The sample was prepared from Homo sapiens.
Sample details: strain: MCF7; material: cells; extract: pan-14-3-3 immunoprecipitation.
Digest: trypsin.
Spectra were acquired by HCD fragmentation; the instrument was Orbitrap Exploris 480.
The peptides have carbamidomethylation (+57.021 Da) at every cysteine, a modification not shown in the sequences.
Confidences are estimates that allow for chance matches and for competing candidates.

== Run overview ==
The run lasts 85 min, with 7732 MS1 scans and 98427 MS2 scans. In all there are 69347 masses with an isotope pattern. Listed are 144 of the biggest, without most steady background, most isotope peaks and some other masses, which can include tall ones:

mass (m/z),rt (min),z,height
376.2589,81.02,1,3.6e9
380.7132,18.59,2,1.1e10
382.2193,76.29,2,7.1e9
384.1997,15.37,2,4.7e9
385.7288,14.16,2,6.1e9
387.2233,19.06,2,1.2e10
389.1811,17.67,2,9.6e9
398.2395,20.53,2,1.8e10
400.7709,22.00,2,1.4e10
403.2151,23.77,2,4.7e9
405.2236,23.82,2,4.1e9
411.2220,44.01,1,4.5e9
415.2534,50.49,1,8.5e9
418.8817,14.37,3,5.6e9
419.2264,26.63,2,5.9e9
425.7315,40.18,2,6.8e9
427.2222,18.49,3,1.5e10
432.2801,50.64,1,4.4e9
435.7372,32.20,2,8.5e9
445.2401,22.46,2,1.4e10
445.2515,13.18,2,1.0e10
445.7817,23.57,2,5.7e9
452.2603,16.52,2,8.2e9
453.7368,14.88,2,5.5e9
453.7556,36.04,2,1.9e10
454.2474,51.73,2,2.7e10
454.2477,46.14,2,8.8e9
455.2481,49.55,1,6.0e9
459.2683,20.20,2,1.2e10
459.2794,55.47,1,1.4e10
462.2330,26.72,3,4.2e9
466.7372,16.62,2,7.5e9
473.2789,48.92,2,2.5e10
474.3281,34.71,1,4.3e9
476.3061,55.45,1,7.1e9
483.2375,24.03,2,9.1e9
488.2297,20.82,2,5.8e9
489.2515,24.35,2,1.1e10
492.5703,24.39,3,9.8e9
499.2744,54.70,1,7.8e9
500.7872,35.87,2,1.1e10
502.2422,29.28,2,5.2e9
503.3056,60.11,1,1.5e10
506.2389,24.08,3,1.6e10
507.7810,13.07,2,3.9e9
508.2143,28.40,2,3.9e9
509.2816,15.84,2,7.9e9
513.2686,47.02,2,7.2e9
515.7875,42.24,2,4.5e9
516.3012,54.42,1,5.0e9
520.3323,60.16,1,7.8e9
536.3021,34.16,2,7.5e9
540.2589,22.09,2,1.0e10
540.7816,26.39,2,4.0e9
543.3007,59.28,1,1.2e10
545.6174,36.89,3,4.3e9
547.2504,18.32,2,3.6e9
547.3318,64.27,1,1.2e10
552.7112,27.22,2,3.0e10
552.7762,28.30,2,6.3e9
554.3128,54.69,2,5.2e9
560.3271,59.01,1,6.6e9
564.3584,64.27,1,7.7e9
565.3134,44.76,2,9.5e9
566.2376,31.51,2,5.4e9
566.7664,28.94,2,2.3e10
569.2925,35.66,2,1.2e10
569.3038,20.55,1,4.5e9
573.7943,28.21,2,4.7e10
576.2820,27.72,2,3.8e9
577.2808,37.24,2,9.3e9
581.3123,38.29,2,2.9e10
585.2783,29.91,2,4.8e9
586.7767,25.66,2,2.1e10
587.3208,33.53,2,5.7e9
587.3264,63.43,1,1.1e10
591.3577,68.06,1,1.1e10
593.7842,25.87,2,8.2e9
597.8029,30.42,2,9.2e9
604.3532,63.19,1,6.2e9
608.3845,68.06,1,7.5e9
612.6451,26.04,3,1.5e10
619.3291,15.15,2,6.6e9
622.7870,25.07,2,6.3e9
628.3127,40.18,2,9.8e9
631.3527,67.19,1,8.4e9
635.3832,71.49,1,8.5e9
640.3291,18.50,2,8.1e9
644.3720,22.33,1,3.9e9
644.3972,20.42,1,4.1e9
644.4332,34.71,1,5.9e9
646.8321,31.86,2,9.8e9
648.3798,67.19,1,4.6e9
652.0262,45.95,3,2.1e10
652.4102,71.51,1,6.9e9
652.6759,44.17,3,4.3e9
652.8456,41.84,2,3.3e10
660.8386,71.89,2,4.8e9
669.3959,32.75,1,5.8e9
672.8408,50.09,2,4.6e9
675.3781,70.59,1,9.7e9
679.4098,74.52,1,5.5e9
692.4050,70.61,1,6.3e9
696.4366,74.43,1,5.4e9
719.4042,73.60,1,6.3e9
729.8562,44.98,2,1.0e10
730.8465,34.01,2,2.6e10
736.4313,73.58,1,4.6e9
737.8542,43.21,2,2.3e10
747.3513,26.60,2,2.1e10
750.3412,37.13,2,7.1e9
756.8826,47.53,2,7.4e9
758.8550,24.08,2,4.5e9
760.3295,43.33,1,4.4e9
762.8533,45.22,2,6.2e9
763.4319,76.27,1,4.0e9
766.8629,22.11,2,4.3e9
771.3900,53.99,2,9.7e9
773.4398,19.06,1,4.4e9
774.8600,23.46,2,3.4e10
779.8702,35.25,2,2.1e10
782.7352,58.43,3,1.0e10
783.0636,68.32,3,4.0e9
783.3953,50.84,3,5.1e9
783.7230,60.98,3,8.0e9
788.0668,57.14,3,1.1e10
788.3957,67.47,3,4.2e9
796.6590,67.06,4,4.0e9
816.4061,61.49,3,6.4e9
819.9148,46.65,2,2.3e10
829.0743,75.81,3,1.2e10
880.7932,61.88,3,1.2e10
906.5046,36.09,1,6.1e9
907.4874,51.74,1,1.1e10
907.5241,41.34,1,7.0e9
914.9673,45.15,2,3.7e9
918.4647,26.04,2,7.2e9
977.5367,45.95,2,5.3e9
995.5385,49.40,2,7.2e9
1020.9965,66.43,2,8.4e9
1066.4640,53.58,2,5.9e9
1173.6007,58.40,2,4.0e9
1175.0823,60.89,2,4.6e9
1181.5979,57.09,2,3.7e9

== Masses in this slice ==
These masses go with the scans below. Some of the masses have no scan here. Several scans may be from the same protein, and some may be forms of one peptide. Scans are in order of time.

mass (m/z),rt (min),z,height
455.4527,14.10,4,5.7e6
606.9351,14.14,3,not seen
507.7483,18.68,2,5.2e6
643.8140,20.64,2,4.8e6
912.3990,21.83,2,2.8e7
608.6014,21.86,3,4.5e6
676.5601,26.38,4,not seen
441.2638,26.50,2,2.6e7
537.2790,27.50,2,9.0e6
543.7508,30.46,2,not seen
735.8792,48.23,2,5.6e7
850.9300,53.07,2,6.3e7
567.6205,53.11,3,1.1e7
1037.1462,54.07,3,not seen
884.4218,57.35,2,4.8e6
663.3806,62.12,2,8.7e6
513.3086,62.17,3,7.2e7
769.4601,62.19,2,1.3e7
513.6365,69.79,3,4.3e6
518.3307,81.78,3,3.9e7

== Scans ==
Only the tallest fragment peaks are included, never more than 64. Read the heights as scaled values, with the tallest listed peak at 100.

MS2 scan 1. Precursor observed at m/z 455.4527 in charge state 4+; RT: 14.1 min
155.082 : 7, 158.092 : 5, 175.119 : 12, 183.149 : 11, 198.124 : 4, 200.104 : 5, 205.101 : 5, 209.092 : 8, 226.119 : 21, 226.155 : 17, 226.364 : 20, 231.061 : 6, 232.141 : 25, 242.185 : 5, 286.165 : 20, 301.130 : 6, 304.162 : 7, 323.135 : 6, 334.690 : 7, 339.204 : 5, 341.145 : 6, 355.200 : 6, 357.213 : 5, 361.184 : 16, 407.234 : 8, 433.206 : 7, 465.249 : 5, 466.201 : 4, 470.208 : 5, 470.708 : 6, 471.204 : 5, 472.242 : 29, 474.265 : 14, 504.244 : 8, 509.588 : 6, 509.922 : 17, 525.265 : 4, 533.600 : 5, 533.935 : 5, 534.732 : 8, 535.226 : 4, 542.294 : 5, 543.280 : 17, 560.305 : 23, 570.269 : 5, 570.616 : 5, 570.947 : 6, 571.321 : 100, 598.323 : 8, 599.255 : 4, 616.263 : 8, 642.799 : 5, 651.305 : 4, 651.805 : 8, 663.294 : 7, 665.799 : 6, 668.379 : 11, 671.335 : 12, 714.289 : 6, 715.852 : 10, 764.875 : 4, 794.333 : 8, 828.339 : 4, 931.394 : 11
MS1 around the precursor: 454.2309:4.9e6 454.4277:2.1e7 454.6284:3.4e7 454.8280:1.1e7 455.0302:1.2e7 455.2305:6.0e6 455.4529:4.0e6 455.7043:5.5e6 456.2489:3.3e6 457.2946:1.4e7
Putative IDs: {"QQTMVYHHMTEEER": 0.99}
Assignments:
y1-NH3: 158.092
y1: 175.119
y2: 304.162
b3-NH3: 341.145
y3: 433.206
y7++: 466.201
b4-H2O: 471.204
y8++: 534.732
b5-H2O: 570.269
y9++: 616.263
y5: 663.294
y10++: 665.799
y6: 794.333
y7: 931.394

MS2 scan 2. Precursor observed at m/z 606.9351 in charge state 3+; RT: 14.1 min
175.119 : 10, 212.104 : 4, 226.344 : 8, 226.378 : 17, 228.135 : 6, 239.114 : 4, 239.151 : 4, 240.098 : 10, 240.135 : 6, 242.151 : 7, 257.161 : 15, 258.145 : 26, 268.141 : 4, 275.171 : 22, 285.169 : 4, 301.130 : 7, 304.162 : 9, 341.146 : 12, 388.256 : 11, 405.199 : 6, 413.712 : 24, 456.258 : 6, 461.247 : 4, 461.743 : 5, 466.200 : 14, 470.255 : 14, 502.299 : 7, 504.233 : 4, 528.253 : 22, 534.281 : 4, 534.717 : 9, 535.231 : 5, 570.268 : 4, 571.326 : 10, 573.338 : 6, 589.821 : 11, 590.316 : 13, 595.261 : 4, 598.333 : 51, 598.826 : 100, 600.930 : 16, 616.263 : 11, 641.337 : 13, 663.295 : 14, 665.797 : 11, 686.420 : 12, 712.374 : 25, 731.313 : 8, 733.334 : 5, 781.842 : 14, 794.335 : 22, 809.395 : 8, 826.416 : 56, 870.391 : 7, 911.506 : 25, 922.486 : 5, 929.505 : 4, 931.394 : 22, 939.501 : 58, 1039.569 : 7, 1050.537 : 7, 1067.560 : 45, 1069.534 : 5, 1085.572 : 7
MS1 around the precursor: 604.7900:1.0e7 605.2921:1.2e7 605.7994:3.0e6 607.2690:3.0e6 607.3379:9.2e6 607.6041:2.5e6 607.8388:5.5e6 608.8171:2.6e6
Same neutral mass as scan 1, in a different charge state and at about the same time. Shared peaks include scan 1's y1, y2, y5, y6, y7, y7++, y9++ and y10++.
Putative IDs: {"QQTMVYHHMTEEER": 0.99}
Assignments:
y1: 175.119
b2-H2O: 239.114
b2-NH3: 240.098
y2: 304.162
b3-NH3: 341.146
y7++: 466.200
b8-H2O++: 504.233
b5-H2O: 570.268
prec-H2O+++: 600.930
y9++: 616.263
y5: 663.295
y10++: 665.797
y11++: 731.313
b6-H2O: 733.334
y12++: 781.842
y6: 794.335
b7-H2O: 870.391
y7: 931.394
Probable second peptide in the scan: QRQDLANLQK [z=2] - y2 275.171, b2 285.169, y3 388.256, y4 502.299, b4 528.253, y5 573.338, b5 641.337, y6 686.420, b6 712.374, b7 826.416, y8 929.505, b8 939.501, b9 1067.560

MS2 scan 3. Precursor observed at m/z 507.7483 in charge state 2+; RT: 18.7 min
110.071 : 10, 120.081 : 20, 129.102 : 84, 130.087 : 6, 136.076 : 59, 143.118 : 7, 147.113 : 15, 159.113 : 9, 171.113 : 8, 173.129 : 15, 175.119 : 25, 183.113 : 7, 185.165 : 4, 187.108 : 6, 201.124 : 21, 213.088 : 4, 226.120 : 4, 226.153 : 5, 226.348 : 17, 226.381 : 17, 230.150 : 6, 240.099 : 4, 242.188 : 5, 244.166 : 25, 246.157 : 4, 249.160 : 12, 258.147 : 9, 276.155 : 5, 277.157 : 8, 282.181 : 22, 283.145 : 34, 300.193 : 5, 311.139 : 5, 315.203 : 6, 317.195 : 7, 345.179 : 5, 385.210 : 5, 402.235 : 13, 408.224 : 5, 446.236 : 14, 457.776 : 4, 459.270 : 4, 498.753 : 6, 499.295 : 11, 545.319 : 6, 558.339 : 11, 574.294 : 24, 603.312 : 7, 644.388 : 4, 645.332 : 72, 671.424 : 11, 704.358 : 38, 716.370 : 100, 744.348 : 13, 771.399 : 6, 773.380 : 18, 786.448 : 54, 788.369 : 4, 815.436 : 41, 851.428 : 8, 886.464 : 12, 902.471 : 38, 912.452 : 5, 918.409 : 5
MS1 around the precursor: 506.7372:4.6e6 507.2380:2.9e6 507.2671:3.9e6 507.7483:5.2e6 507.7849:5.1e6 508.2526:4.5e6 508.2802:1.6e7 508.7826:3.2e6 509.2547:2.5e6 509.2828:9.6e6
Putative IDs: {"YFTSNPASK": 0.99}
Assignments:
imm(F): 120.081
y1-H2O: 129.102
y1-NH3: 130.087
imm(Y): 136.076
y1: 147.113
a2: 283.145
b2: 311.139
y4-NH3: 385.210
y4: 402.235
y6: 603.312
y7: 704.358
y8: 851.428
Probable second peptide in the scan: LSVAAQEAAR [z=2] - y1 175.119, b2 201.124, y2 246.157, b3 300.193, y3 317.195, y4 446.236, y5 574.294, y6 645.332, y7 716.370, y8 815.436, y9 902.471

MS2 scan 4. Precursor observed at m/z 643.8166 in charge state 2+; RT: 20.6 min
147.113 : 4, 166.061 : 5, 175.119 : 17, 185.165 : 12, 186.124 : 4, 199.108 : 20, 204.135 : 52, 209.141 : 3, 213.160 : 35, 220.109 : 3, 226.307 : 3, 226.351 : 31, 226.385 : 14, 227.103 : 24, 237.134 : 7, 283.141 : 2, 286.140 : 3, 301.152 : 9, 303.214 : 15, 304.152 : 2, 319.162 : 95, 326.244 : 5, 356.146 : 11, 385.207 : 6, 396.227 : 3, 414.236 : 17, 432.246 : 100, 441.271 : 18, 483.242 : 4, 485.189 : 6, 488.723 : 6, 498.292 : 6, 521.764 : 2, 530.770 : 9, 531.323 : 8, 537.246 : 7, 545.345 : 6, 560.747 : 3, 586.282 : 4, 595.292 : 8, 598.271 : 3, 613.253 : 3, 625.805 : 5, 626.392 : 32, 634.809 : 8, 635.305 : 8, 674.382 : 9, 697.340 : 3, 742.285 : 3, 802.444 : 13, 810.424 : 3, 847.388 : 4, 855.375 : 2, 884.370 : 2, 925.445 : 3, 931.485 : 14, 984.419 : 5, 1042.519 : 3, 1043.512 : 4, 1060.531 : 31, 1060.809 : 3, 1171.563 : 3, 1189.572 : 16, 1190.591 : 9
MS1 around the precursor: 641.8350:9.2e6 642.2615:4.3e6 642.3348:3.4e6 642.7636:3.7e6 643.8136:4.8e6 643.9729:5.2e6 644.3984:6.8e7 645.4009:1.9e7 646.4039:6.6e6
Putative IDs: {"PEEEQELEKR": 0.99}
Assignments:
y1: 175.119
a2: 199.108
b2: 227.103
y2: 303.214
b3: 356.146
b4: 485.189
y8-H2O++: 521.764
y8++: 530.770
y4: 545.345
y9-H2O++: 586.282
y9++: 595.292
b5: 613.253
prec-H2O++: 634.809
prec-NH3++: 635.305
y5: 674.382
b6: 742.285
y6: 802.444
b7: 855.375
y7: 931.485
b8: 984.419
y8-H2O: 1042.519
y8-NH3: 1043.512
y8: 1060.531
y9-H2O: 1171.563
y9: 1189.572

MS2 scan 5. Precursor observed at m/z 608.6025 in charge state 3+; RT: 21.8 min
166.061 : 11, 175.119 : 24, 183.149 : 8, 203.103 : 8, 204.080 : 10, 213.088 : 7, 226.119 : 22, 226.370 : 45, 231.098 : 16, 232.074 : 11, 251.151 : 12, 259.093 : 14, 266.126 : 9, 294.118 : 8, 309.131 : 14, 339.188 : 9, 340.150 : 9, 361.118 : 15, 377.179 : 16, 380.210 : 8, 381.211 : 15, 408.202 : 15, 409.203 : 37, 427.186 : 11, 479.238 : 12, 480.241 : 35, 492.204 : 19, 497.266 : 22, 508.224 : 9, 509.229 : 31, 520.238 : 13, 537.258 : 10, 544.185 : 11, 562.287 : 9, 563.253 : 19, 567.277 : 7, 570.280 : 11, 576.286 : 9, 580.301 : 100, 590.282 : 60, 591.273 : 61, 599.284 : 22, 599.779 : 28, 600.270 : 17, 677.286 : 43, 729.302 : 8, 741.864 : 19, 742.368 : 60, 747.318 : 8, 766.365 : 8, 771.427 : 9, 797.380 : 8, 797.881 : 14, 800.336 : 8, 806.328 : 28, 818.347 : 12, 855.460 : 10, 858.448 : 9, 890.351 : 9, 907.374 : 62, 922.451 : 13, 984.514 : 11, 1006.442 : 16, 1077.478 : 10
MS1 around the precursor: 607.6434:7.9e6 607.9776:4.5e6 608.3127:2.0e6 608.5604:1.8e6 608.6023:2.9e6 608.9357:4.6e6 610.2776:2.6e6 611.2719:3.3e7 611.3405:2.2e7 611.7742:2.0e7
Putative IDs: {"EEVSGSSAAVTENADSDR": 0.99}
Assignments:
y1: 175.119
a2: 231.098
b2: 259.093
b3-H2O: 340.150
y3: 377.179
b4-H2O: 427.186
y4: 492.204
y6: 677.286
b8-H2O: 729.302
b8: 747.318
b9-H2O: 800.336
y7: 806.328
b9: 818.347
y8-NH3: 890.351
y8: 907.374
y9: 1006.442
y10: 1077.478

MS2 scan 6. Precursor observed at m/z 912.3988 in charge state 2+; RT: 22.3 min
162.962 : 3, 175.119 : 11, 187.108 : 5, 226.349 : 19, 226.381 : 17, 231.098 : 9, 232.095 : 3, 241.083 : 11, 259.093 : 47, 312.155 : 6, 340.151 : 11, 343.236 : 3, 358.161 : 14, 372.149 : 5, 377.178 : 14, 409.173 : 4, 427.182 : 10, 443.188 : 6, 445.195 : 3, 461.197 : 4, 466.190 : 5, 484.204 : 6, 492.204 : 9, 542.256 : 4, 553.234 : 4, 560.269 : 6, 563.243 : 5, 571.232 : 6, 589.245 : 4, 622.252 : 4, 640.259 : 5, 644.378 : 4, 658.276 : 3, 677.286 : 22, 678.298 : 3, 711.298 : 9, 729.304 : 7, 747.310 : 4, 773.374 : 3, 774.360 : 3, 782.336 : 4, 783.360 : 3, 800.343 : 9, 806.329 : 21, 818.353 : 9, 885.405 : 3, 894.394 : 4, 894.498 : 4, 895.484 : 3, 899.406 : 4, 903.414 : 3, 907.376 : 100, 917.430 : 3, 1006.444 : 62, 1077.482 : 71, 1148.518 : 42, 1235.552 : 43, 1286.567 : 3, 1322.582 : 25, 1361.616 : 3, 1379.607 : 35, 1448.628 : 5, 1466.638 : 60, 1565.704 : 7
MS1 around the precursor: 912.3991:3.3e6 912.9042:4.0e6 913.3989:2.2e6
Same neutral mass as scan 5, in a different charge state and at about the same time. The peaks in common include scan 5's y1, y3, y4, y6, y7, y8, y9 and y10.
Putative IDs: {"EEVSGSSAAVTENADSDR": 0.99}
Assignments:
y1: 175.119
int VS: 187.108
a2: 231.098
b2-H2O: 241.083
b2: 259.093
b3-H2O: 340.151
b3: 358.161
y3: 377.178
b4-H2O: 427.182
b4: 445.195
b5-H2O: 484.204
y4: 492.204
y5: 563.243
b6-H2O: 571.232
b6: 589.245
y6: 677.286
b8-H2O: 729.304
b8: 747.310
y16++: 783.360
b9-H2O: 800.343
y7: 806.329
b9: 818.353
b10-H2O: 899.406
y8: 907.376
b10: 917.430
y9: 1006.444
y10: 1077.482
y11: 1148.518
y12: 1235.552
y13: 1322.582
y14: 1379.607
y15-H2O: 1448.628
y15: 1466.638
y16: 1565.704

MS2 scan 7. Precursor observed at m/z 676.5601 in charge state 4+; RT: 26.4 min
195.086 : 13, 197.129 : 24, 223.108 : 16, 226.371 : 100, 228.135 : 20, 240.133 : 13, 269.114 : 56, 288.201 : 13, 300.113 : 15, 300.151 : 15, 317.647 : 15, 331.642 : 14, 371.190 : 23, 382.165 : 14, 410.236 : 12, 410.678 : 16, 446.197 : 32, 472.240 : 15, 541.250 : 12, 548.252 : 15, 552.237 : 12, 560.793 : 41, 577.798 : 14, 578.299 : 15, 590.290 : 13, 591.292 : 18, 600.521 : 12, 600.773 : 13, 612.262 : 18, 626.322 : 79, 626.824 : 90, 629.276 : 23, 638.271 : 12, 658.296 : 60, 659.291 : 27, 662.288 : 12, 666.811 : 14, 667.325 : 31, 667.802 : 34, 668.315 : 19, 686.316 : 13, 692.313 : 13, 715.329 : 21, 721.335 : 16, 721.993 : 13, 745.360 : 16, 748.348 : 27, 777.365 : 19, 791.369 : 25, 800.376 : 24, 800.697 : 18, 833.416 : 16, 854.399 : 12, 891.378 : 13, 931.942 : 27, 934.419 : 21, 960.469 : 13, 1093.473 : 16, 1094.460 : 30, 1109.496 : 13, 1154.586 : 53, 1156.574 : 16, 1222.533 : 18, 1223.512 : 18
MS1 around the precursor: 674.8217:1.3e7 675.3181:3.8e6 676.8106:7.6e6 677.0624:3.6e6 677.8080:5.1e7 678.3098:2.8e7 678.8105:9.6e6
Putative IDs: {"HGAVCHTGAPDATLHTVHPDSVSSSY": 0.90}
Assignments:
b2: 195.086
int GAV: 228.135
y2: 269.114
b6++: 331.642
b7++: 382.165
b8++: 410.678
b9++: 446.197
b11++: 552.237
y6: 629.276
b13++: 638.271
y12++: 658.296
b6: 662.288
b20+++: 692.313
b21+++: 721.335
b17-H2O++: 854.399
b9: 891.378
b18++: 931.942

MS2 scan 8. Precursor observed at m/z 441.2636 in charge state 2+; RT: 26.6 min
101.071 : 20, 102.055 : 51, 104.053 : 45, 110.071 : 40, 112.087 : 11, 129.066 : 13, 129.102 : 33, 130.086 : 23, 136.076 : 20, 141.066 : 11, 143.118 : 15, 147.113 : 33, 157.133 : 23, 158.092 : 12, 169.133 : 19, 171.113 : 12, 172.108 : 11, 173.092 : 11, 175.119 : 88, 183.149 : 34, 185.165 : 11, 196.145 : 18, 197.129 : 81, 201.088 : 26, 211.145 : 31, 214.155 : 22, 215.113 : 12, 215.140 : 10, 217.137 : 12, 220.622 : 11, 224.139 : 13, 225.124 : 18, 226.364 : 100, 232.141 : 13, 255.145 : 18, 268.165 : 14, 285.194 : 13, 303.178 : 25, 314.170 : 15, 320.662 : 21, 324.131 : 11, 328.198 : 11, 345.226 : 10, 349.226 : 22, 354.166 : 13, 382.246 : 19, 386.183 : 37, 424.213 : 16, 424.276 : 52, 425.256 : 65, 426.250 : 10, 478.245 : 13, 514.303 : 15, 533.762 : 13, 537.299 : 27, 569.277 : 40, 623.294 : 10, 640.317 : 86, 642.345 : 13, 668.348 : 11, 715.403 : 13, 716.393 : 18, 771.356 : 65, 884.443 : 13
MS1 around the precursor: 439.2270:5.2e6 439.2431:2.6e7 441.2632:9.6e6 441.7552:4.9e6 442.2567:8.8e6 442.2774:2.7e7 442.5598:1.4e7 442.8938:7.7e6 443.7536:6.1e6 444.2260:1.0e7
Putative IDs: {"TPPQLLGR": 0.55}
Assignments:
imm(Q): 101.071
imm(R-NH3): 112.087
y1-NH3: 158.092
a2: 171.113
y1: 175.119
y2-NH3: 215.113
y2: 232.141
a3: 268.165
y3-NH3: 328.198
y3: 345.226
b4: 424.213
b5: 537.299

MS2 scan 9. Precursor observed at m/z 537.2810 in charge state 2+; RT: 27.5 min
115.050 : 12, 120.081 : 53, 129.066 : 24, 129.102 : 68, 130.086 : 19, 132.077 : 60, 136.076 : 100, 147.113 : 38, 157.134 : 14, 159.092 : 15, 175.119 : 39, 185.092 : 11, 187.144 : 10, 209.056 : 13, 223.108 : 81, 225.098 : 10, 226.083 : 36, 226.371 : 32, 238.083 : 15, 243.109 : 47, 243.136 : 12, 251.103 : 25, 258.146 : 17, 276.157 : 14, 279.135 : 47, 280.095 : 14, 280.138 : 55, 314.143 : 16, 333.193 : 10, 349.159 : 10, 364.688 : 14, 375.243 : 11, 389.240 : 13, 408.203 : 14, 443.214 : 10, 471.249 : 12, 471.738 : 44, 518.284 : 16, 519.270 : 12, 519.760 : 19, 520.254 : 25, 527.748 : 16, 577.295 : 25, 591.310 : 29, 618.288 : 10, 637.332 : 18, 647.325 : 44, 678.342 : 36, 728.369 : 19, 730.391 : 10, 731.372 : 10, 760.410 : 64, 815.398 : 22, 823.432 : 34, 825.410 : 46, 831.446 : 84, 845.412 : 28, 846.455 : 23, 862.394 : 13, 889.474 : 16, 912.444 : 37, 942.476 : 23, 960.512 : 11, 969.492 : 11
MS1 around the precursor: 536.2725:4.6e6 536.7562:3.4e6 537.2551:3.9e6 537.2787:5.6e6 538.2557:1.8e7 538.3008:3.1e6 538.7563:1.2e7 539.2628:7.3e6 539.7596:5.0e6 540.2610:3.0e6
Putative IDs: {"NQAIEELEK": 0.90}
Assignments:
y1-H2O: 129.102
y1-NH3: 130.086
y1: 147.113
b2-H2O: 225.098
b2-NH3: 226.083
b2: 243.109
y2-H2O: 258.146
y2: 276.157
b3: 314.143
y3: 389.240
int AIEE: 443.214
y8-H2O++: 471.249
y8-NH3++: 471.738
y4: 518.284
y5: 647.325
y6: 760.410
y7: 831.446
y8-NH3: 942.476

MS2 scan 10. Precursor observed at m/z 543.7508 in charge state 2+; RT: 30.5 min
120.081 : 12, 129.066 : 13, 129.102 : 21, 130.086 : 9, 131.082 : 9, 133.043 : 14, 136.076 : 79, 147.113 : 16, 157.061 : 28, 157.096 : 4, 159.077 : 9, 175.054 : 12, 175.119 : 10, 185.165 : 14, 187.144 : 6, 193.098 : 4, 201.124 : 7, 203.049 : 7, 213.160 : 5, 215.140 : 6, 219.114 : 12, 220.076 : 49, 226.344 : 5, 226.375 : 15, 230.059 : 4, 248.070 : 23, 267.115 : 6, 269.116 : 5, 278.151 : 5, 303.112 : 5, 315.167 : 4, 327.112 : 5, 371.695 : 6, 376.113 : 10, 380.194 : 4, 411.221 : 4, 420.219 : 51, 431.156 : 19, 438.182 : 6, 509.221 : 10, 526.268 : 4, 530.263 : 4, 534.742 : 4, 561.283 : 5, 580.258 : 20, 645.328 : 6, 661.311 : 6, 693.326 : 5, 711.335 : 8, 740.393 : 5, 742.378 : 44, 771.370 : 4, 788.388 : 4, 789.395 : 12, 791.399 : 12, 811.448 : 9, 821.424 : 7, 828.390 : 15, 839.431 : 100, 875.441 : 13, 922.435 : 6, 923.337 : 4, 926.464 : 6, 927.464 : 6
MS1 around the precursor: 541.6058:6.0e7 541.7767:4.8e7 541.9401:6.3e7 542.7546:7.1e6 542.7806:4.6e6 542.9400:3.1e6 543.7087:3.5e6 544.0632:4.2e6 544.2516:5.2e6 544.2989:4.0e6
Putative IDs: {"CSPPSFTYK": 0.99}
Assignments:
imm(F): 120.081
y1-H2O: 129.102
y1-NH3: 130.086
a1: 133.043
imm(Y): 136.076
y1: 147.113
a2: 220.076
b2-H2O: 230.059
b2: 248.070
b3-H2O: 327.112
y6++: 371.695
y3: 411.221
y7++: 420.219
int PPSFT: 530.263
prec-H2O++: 534.742
y5: 645.328
int PPSFTY: 693.326
y6: 742.378
y7-H2O: 821.424
y7: 839.431
y8: 926.464
Probable second peptide in the scan: SAVGFEYQGK [z=2] - b2 159.077, b4 315.167, y6 771.370, y7 828.390, y8 927.464

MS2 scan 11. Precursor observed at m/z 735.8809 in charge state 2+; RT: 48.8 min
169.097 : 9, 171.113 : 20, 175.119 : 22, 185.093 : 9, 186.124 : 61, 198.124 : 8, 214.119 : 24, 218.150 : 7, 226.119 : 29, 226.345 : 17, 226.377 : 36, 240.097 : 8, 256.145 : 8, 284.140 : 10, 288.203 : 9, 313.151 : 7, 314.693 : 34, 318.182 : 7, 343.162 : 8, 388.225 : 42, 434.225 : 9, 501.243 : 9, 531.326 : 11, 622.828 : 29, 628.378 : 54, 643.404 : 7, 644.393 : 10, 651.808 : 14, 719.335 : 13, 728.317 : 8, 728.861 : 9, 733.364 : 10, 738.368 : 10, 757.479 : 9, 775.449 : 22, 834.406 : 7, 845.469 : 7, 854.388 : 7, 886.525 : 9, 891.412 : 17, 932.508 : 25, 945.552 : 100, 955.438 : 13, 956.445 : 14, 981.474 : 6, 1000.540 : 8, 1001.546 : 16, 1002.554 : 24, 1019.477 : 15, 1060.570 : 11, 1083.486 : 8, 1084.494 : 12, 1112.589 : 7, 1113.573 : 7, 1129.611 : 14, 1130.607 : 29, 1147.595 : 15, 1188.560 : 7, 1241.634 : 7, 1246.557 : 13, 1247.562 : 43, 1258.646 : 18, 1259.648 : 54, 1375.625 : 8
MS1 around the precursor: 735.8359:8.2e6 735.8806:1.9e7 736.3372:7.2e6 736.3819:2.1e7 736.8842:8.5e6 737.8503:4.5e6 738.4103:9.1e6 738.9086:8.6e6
Putative IDs: {"NVEQDELQQVIR": 0.90}
Assignments:
y1: 175.119
a2: 186.124
b2: 214.119
y2: 288.203
b3: 343.162
b8: 956.445
y8: 1000.540
b9: 1084.494

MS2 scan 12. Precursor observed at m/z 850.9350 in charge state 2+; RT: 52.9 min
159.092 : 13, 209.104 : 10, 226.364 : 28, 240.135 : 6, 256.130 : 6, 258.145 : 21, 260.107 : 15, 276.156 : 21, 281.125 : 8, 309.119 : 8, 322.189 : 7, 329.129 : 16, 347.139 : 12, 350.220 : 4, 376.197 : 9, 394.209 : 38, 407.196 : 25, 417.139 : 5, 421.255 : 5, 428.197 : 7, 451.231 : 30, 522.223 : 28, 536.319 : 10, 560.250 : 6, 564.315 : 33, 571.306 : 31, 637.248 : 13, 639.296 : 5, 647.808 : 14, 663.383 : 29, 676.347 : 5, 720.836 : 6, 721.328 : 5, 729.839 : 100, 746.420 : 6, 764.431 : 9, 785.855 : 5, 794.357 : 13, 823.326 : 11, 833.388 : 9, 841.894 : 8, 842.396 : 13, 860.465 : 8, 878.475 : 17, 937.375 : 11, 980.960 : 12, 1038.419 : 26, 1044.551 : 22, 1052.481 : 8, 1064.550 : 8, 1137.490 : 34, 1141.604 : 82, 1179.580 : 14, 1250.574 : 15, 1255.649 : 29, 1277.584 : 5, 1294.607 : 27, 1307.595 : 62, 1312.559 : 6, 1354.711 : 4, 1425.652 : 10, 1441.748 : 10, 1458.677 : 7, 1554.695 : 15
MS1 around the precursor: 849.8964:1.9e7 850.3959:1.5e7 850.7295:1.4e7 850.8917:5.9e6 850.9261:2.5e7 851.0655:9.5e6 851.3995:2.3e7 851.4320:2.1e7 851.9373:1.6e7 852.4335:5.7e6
Putative IDs: {"VCSVNPPSAIEMQLR": 0.90}
Assignments:
int PSA: 256.130
b2: 260.107
b3-H2O: 329.129
b3: 347.139
b4-H2O: 428.197
b5: 560.250
y10++: 571.306
b6-H2O: 639.296
y5: 676.347
y7: 860.465
y9: 1044.551
y10: 1141.604
y11: 1255.649
y12: 1354.711
y13: 1441.748

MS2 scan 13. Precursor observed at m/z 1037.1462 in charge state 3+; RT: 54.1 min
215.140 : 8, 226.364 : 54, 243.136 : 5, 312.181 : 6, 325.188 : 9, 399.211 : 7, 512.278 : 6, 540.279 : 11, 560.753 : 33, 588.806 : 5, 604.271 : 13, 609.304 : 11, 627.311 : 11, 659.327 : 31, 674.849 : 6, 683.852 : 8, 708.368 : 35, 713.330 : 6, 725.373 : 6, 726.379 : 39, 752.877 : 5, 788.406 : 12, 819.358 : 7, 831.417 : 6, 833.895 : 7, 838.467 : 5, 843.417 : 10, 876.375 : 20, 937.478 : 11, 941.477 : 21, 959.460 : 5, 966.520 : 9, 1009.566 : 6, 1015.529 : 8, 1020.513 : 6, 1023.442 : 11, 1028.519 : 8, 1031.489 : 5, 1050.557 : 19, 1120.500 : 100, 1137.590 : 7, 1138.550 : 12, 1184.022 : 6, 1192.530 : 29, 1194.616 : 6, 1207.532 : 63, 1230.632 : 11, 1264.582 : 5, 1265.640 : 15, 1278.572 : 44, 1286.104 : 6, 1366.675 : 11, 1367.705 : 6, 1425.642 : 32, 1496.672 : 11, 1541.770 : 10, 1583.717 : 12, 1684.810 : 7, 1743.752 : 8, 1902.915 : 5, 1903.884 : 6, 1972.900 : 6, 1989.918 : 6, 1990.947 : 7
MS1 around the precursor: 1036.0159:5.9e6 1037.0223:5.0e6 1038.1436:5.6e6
Putative IDs: {"TLSTHSVPNISGATCSAFASPFGCPYSHR": 0.99}
Assignments:
b2: 215.140
y2: 312.181
int PNI: 325.188
y3: 399.211
b5: 540.279
y9++: 560.753
b12-H2O++: 588.806
y10++: 604.271
b6-H2O: 609.304
b6: 627.311
y5: 659.327
b14-H2O++: 674.849
b14++: 683.852
b7-H2O: 708.368
y12++: 713.330
b7: 726.379
y6: 819.358
b17-H2O++: 833.895
y7: 876.375
b9: 937.478
y8: 1023.442
b10: 1050.557
y9: 1120.500
b11: 1137.590
y22-NH3++: 1184.022
y22++: 1192.530
b12: 1194.616
y10: 1207.532
b13: 1265.640
y11: 1278.572
y12: 1425.642
y13: 1496.672
y14: 1583.717
b17: 1684.810
y15: 1743.752
b19: 1902.915
b20-NH3: 1972.900
b20: 1989.918

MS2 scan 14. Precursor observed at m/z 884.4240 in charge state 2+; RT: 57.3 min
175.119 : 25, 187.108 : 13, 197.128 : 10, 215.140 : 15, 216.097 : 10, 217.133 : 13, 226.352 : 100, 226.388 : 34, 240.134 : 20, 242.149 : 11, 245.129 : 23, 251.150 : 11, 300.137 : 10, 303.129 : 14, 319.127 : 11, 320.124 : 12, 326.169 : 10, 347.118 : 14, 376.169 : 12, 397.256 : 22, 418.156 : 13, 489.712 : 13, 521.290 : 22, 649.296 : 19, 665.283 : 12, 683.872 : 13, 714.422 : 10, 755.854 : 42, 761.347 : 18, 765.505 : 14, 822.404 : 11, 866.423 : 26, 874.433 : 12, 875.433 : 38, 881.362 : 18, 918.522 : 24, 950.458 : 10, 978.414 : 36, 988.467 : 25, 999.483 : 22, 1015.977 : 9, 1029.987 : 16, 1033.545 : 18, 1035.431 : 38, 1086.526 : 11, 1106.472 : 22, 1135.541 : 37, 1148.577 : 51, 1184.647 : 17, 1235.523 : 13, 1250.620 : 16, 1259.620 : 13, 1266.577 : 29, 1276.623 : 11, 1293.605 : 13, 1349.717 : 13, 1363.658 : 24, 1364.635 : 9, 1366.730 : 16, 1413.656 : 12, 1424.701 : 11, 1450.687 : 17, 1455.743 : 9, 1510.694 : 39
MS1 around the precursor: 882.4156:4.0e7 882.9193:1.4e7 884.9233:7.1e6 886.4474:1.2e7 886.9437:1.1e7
Putative IDs: {"EKPFMFNLDDENIR": 0.99}
Assignments:
y1: 175.119
b2-H2O: 240.134
int PFM: 376.169
y12++: 755.854
y6: 761.347
y7: 874.433
prec-H2O++: 875.433
y8: 988.467
y9: 1135.541
y10: 1266.577
y11: 1413.656
y12: 1510.694
Probable second peptide in the scan: CWAPHPADRPSFSHLEGLLQEAGPSEACCVR [z=4] - b2 347.118, b3 418.156, y5 665.283, y7 881.362, y8 978.414, y9 1035.431, y10 1106.472, y11 1235.523

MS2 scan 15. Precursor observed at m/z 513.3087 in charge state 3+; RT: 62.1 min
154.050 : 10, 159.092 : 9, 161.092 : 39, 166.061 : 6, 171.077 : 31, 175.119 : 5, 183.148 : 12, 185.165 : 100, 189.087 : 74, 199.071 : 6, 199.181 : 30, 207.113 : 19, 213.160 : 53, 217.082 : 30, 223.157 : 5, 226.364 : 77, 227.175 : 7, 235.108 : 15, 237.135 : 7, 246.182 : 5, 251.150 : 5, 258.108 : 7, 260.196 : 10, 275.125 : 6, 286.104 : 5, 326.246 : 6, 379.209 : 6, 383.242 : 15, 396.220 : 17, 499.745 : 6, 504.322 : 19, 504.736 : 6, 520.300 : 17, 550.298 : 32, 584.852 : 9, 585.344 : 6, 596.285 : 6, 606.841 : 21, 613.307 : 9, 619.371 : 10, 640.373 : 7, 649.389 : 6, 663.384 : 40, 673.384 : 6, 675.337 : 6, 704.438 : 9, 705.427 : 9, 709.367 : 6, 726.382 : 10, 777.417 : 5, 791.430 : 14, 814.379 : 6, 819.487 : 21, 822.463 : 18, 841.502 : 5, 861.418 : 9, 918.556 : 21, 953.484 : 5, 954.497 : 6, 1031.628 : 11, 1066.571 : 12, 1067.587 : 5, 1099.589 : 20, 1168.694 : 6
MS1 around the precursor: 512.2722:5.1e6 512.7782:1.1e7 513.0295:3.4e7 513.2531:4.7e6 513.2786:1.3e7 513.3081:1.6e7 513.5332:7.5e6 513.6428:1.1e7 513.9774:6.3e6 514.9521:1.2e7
Putative IDs: {"LVLIGSNHSLPFLK": 0.99}
Assignments:
a2: 185.165
b2: 213.160
y2: 260.196
b3: 326.246
y4: 504.322
y10++: 550.298
y11++: 606.841
y12++: 663.384
y6: 704.438
y7: 841.502
y10: 1099.589

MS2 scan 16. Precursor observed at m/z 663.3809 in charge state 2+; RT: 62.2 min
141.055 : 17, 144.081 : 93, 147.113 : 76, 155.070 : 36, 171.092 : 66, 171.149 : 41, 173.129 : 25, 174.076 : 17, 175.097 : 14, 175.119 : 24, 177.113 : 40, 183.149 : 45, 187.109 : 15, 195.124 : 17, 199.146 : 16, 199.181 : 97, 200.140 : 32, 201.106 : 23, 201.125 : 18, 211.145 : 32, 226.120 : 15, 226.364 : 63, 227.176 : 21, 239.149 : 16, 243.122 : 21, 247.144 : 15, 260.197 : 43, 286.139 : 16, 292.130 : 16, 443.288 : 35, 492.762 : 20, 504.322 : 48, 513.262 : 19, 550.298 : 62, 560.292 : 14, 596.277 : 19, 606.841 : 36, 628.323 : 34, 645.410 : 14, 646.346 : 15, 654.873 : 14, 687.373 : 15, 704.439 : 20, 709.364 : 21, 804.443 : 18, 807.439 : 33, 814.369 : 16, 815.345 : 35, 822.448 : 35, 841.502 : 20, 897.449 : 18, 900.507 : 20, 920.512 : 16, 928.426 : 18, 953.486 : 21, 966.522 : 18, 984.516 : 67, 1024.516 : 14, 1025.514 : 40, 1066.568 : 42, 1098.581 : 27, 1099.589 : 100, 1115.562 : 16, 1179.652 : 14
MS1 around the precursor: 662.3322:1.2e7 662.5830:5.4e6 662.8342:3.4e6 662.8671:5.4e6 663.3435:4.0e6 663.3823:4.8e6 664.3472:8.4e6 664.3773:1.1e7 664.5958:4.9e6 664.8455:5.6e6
Compared with scan 15, this peptide measures about 212.16 Da lighter. Recurring here: scan 15's y2, y4, y6, y7, y10, y10++ and y11++.
Putative IDs: {"LIGSNHSLPFLK": 0.99}
Assignments:
y1: 147.113
a2: 199.181
b2: 227.176
y2: 260.197
y4: 504.322
y10++: 550.298
y11++: 606.841
prec-NH3++: 654.873
y6: 704.439
b7: 709.364
b8-H2O: 804.443
b8: 822.448
y7: 841.502
b10: 1066.568
y10: 1099.589
b11: 1179.652

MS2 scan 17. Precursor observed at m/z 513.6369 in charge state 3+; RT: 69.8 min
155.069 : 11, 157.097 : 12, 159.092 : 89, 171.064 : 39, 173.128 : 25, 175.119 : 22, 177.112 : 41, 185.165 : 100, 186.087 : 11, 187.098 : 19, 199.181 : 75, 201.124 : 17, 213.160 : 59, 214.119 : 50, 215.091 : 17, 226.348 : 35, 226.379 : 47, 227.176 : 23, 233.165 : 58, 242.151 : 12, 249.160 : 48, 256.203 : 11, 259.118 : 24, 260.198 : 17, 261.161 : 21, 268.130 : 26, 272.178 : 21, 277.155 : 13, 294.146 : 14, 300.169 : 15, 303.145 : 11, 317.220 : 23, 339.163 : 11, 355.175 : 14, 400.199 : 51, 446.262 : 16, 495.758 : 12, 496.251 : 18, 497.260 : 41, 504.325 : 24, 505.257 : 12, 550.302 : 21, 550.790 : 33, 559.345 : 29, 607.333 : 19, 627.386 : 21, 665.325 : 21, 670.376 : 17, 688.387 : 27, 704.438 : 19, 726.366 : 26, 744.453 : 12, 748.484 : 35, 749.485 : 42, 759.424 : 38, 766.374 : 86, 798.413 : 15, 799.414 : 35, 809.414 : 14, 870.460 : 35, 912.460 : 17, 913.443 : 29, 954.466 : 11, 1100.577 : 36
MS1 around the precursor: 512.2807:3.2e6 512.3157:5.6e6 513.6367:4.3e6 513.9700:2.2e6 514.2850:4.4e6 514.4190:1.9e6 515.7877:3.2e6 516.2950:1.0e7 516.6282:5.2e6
Compared with scan 15, the neutral mass is about 0.98 Da heavier. Recurring here: scan 15's b2, y2, y4 and y6. Shifted by that mass, divided by the ion's charge: that scan's y10 to 1100.577, y10++ to 550.790, y11++ to 607.333.
Putative IDs: {"LVLIGSN(deam)HSLPFLK": 0.70}
Assignments:
a2: 185.165
b2: 213.160
y2: 260.198
y4: 504.325
y10++: 550.790
y11++: 607.333
b13-NH3++: 688.387
y6: 704.438
y10: 1100.577

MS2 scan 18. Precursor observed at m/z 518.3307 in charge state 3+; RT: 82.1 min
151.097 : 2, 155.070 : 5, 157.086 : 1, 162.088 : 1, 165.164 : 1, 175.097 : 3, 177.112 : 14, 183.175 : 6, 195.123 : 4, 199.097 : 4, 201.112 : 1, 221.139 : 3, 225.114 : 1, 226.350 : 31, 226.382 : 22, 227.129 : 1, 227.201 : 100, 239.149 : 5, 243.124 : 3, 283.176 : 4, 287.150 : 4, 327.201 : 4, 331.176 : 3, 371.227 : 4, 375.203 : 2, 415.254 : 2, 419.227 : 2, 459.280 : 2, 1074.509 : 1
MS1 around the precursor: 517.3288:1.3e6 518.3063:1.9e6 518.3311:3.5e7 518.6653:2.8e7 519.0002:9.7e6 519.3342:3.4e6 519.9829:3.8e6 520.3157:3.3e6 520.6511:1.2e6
Putative IDs: unassigned

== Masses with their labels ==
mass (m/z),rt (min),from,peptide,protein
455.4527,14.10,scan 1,QQTMVYHHMTEEER,ITPRID2
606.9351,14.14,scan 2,QQTMVYHHMTEEER,ITPRID2
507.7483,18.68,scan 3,YFTSNPASK,PARL
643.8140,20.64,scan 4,PEEEQELEKR,ITPRID2
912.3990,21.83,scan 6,EEVSGSSAAVTENADSDR,ITPRID2
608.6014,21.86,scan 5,EEVSGSSAAVTENADSDR,ITPRID2
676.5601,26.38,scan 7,HGAVCHTGAPDATLHTVHPDSVSSSY,SEC16A
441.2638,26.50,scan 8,TPPQLLGR (uncertain),"PARL, if the peptide is right"
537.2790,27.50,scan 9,NQAIEELEK,STK26
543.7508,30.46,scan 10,CSPPSFTYK,ITPRID2
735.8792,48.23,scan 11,NVEQDELQQVIR,ITPRID2
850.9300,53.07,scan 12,VCSVNPPSAIEMQLR,ITPRID2
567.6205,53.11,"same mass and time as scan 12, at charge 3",VCSVNPPSAIEMQLR,ITPRID2
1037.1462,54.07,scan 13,TLSTHSVPNISGATCSAFASPFGCPYSHR,ITPRID2
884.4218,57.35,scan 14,EKPFMFNLDDENIR,PLEKHA2
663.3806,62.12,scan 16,LIGSNHSLPFLK,SEC16A
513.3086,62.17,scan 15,LVLIGSNHSLPFLK,SEC16A
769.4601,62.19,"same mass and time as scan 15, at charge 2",LVLIGSNHSLPFLK,SEC16A
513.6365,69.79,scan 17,LVLIGSN(deam)HSLPFLK (uncertain),"SEC16A, if the peptide is right"
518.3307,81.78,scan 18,unknown,-

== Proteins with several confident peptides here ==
- Scans 1, 2, 4, 5, 6, 10, 11, 12 and 13: 7 peptides of Protein ITPRID2 (ITPRID2, P28290). These scans cover residues 361-378, 766-774, 777-786, 864-892, 900-914, 985-998 and 1213-1224 of its 1259 residues.
- Scans 7, 15 and 16: 3 peptides of Protein transport protein Sec16A (SEC16A, O15027). These scans cover residues 500-525 and 1760-1773 of its 2357 residues. Scan 17 may belong here too.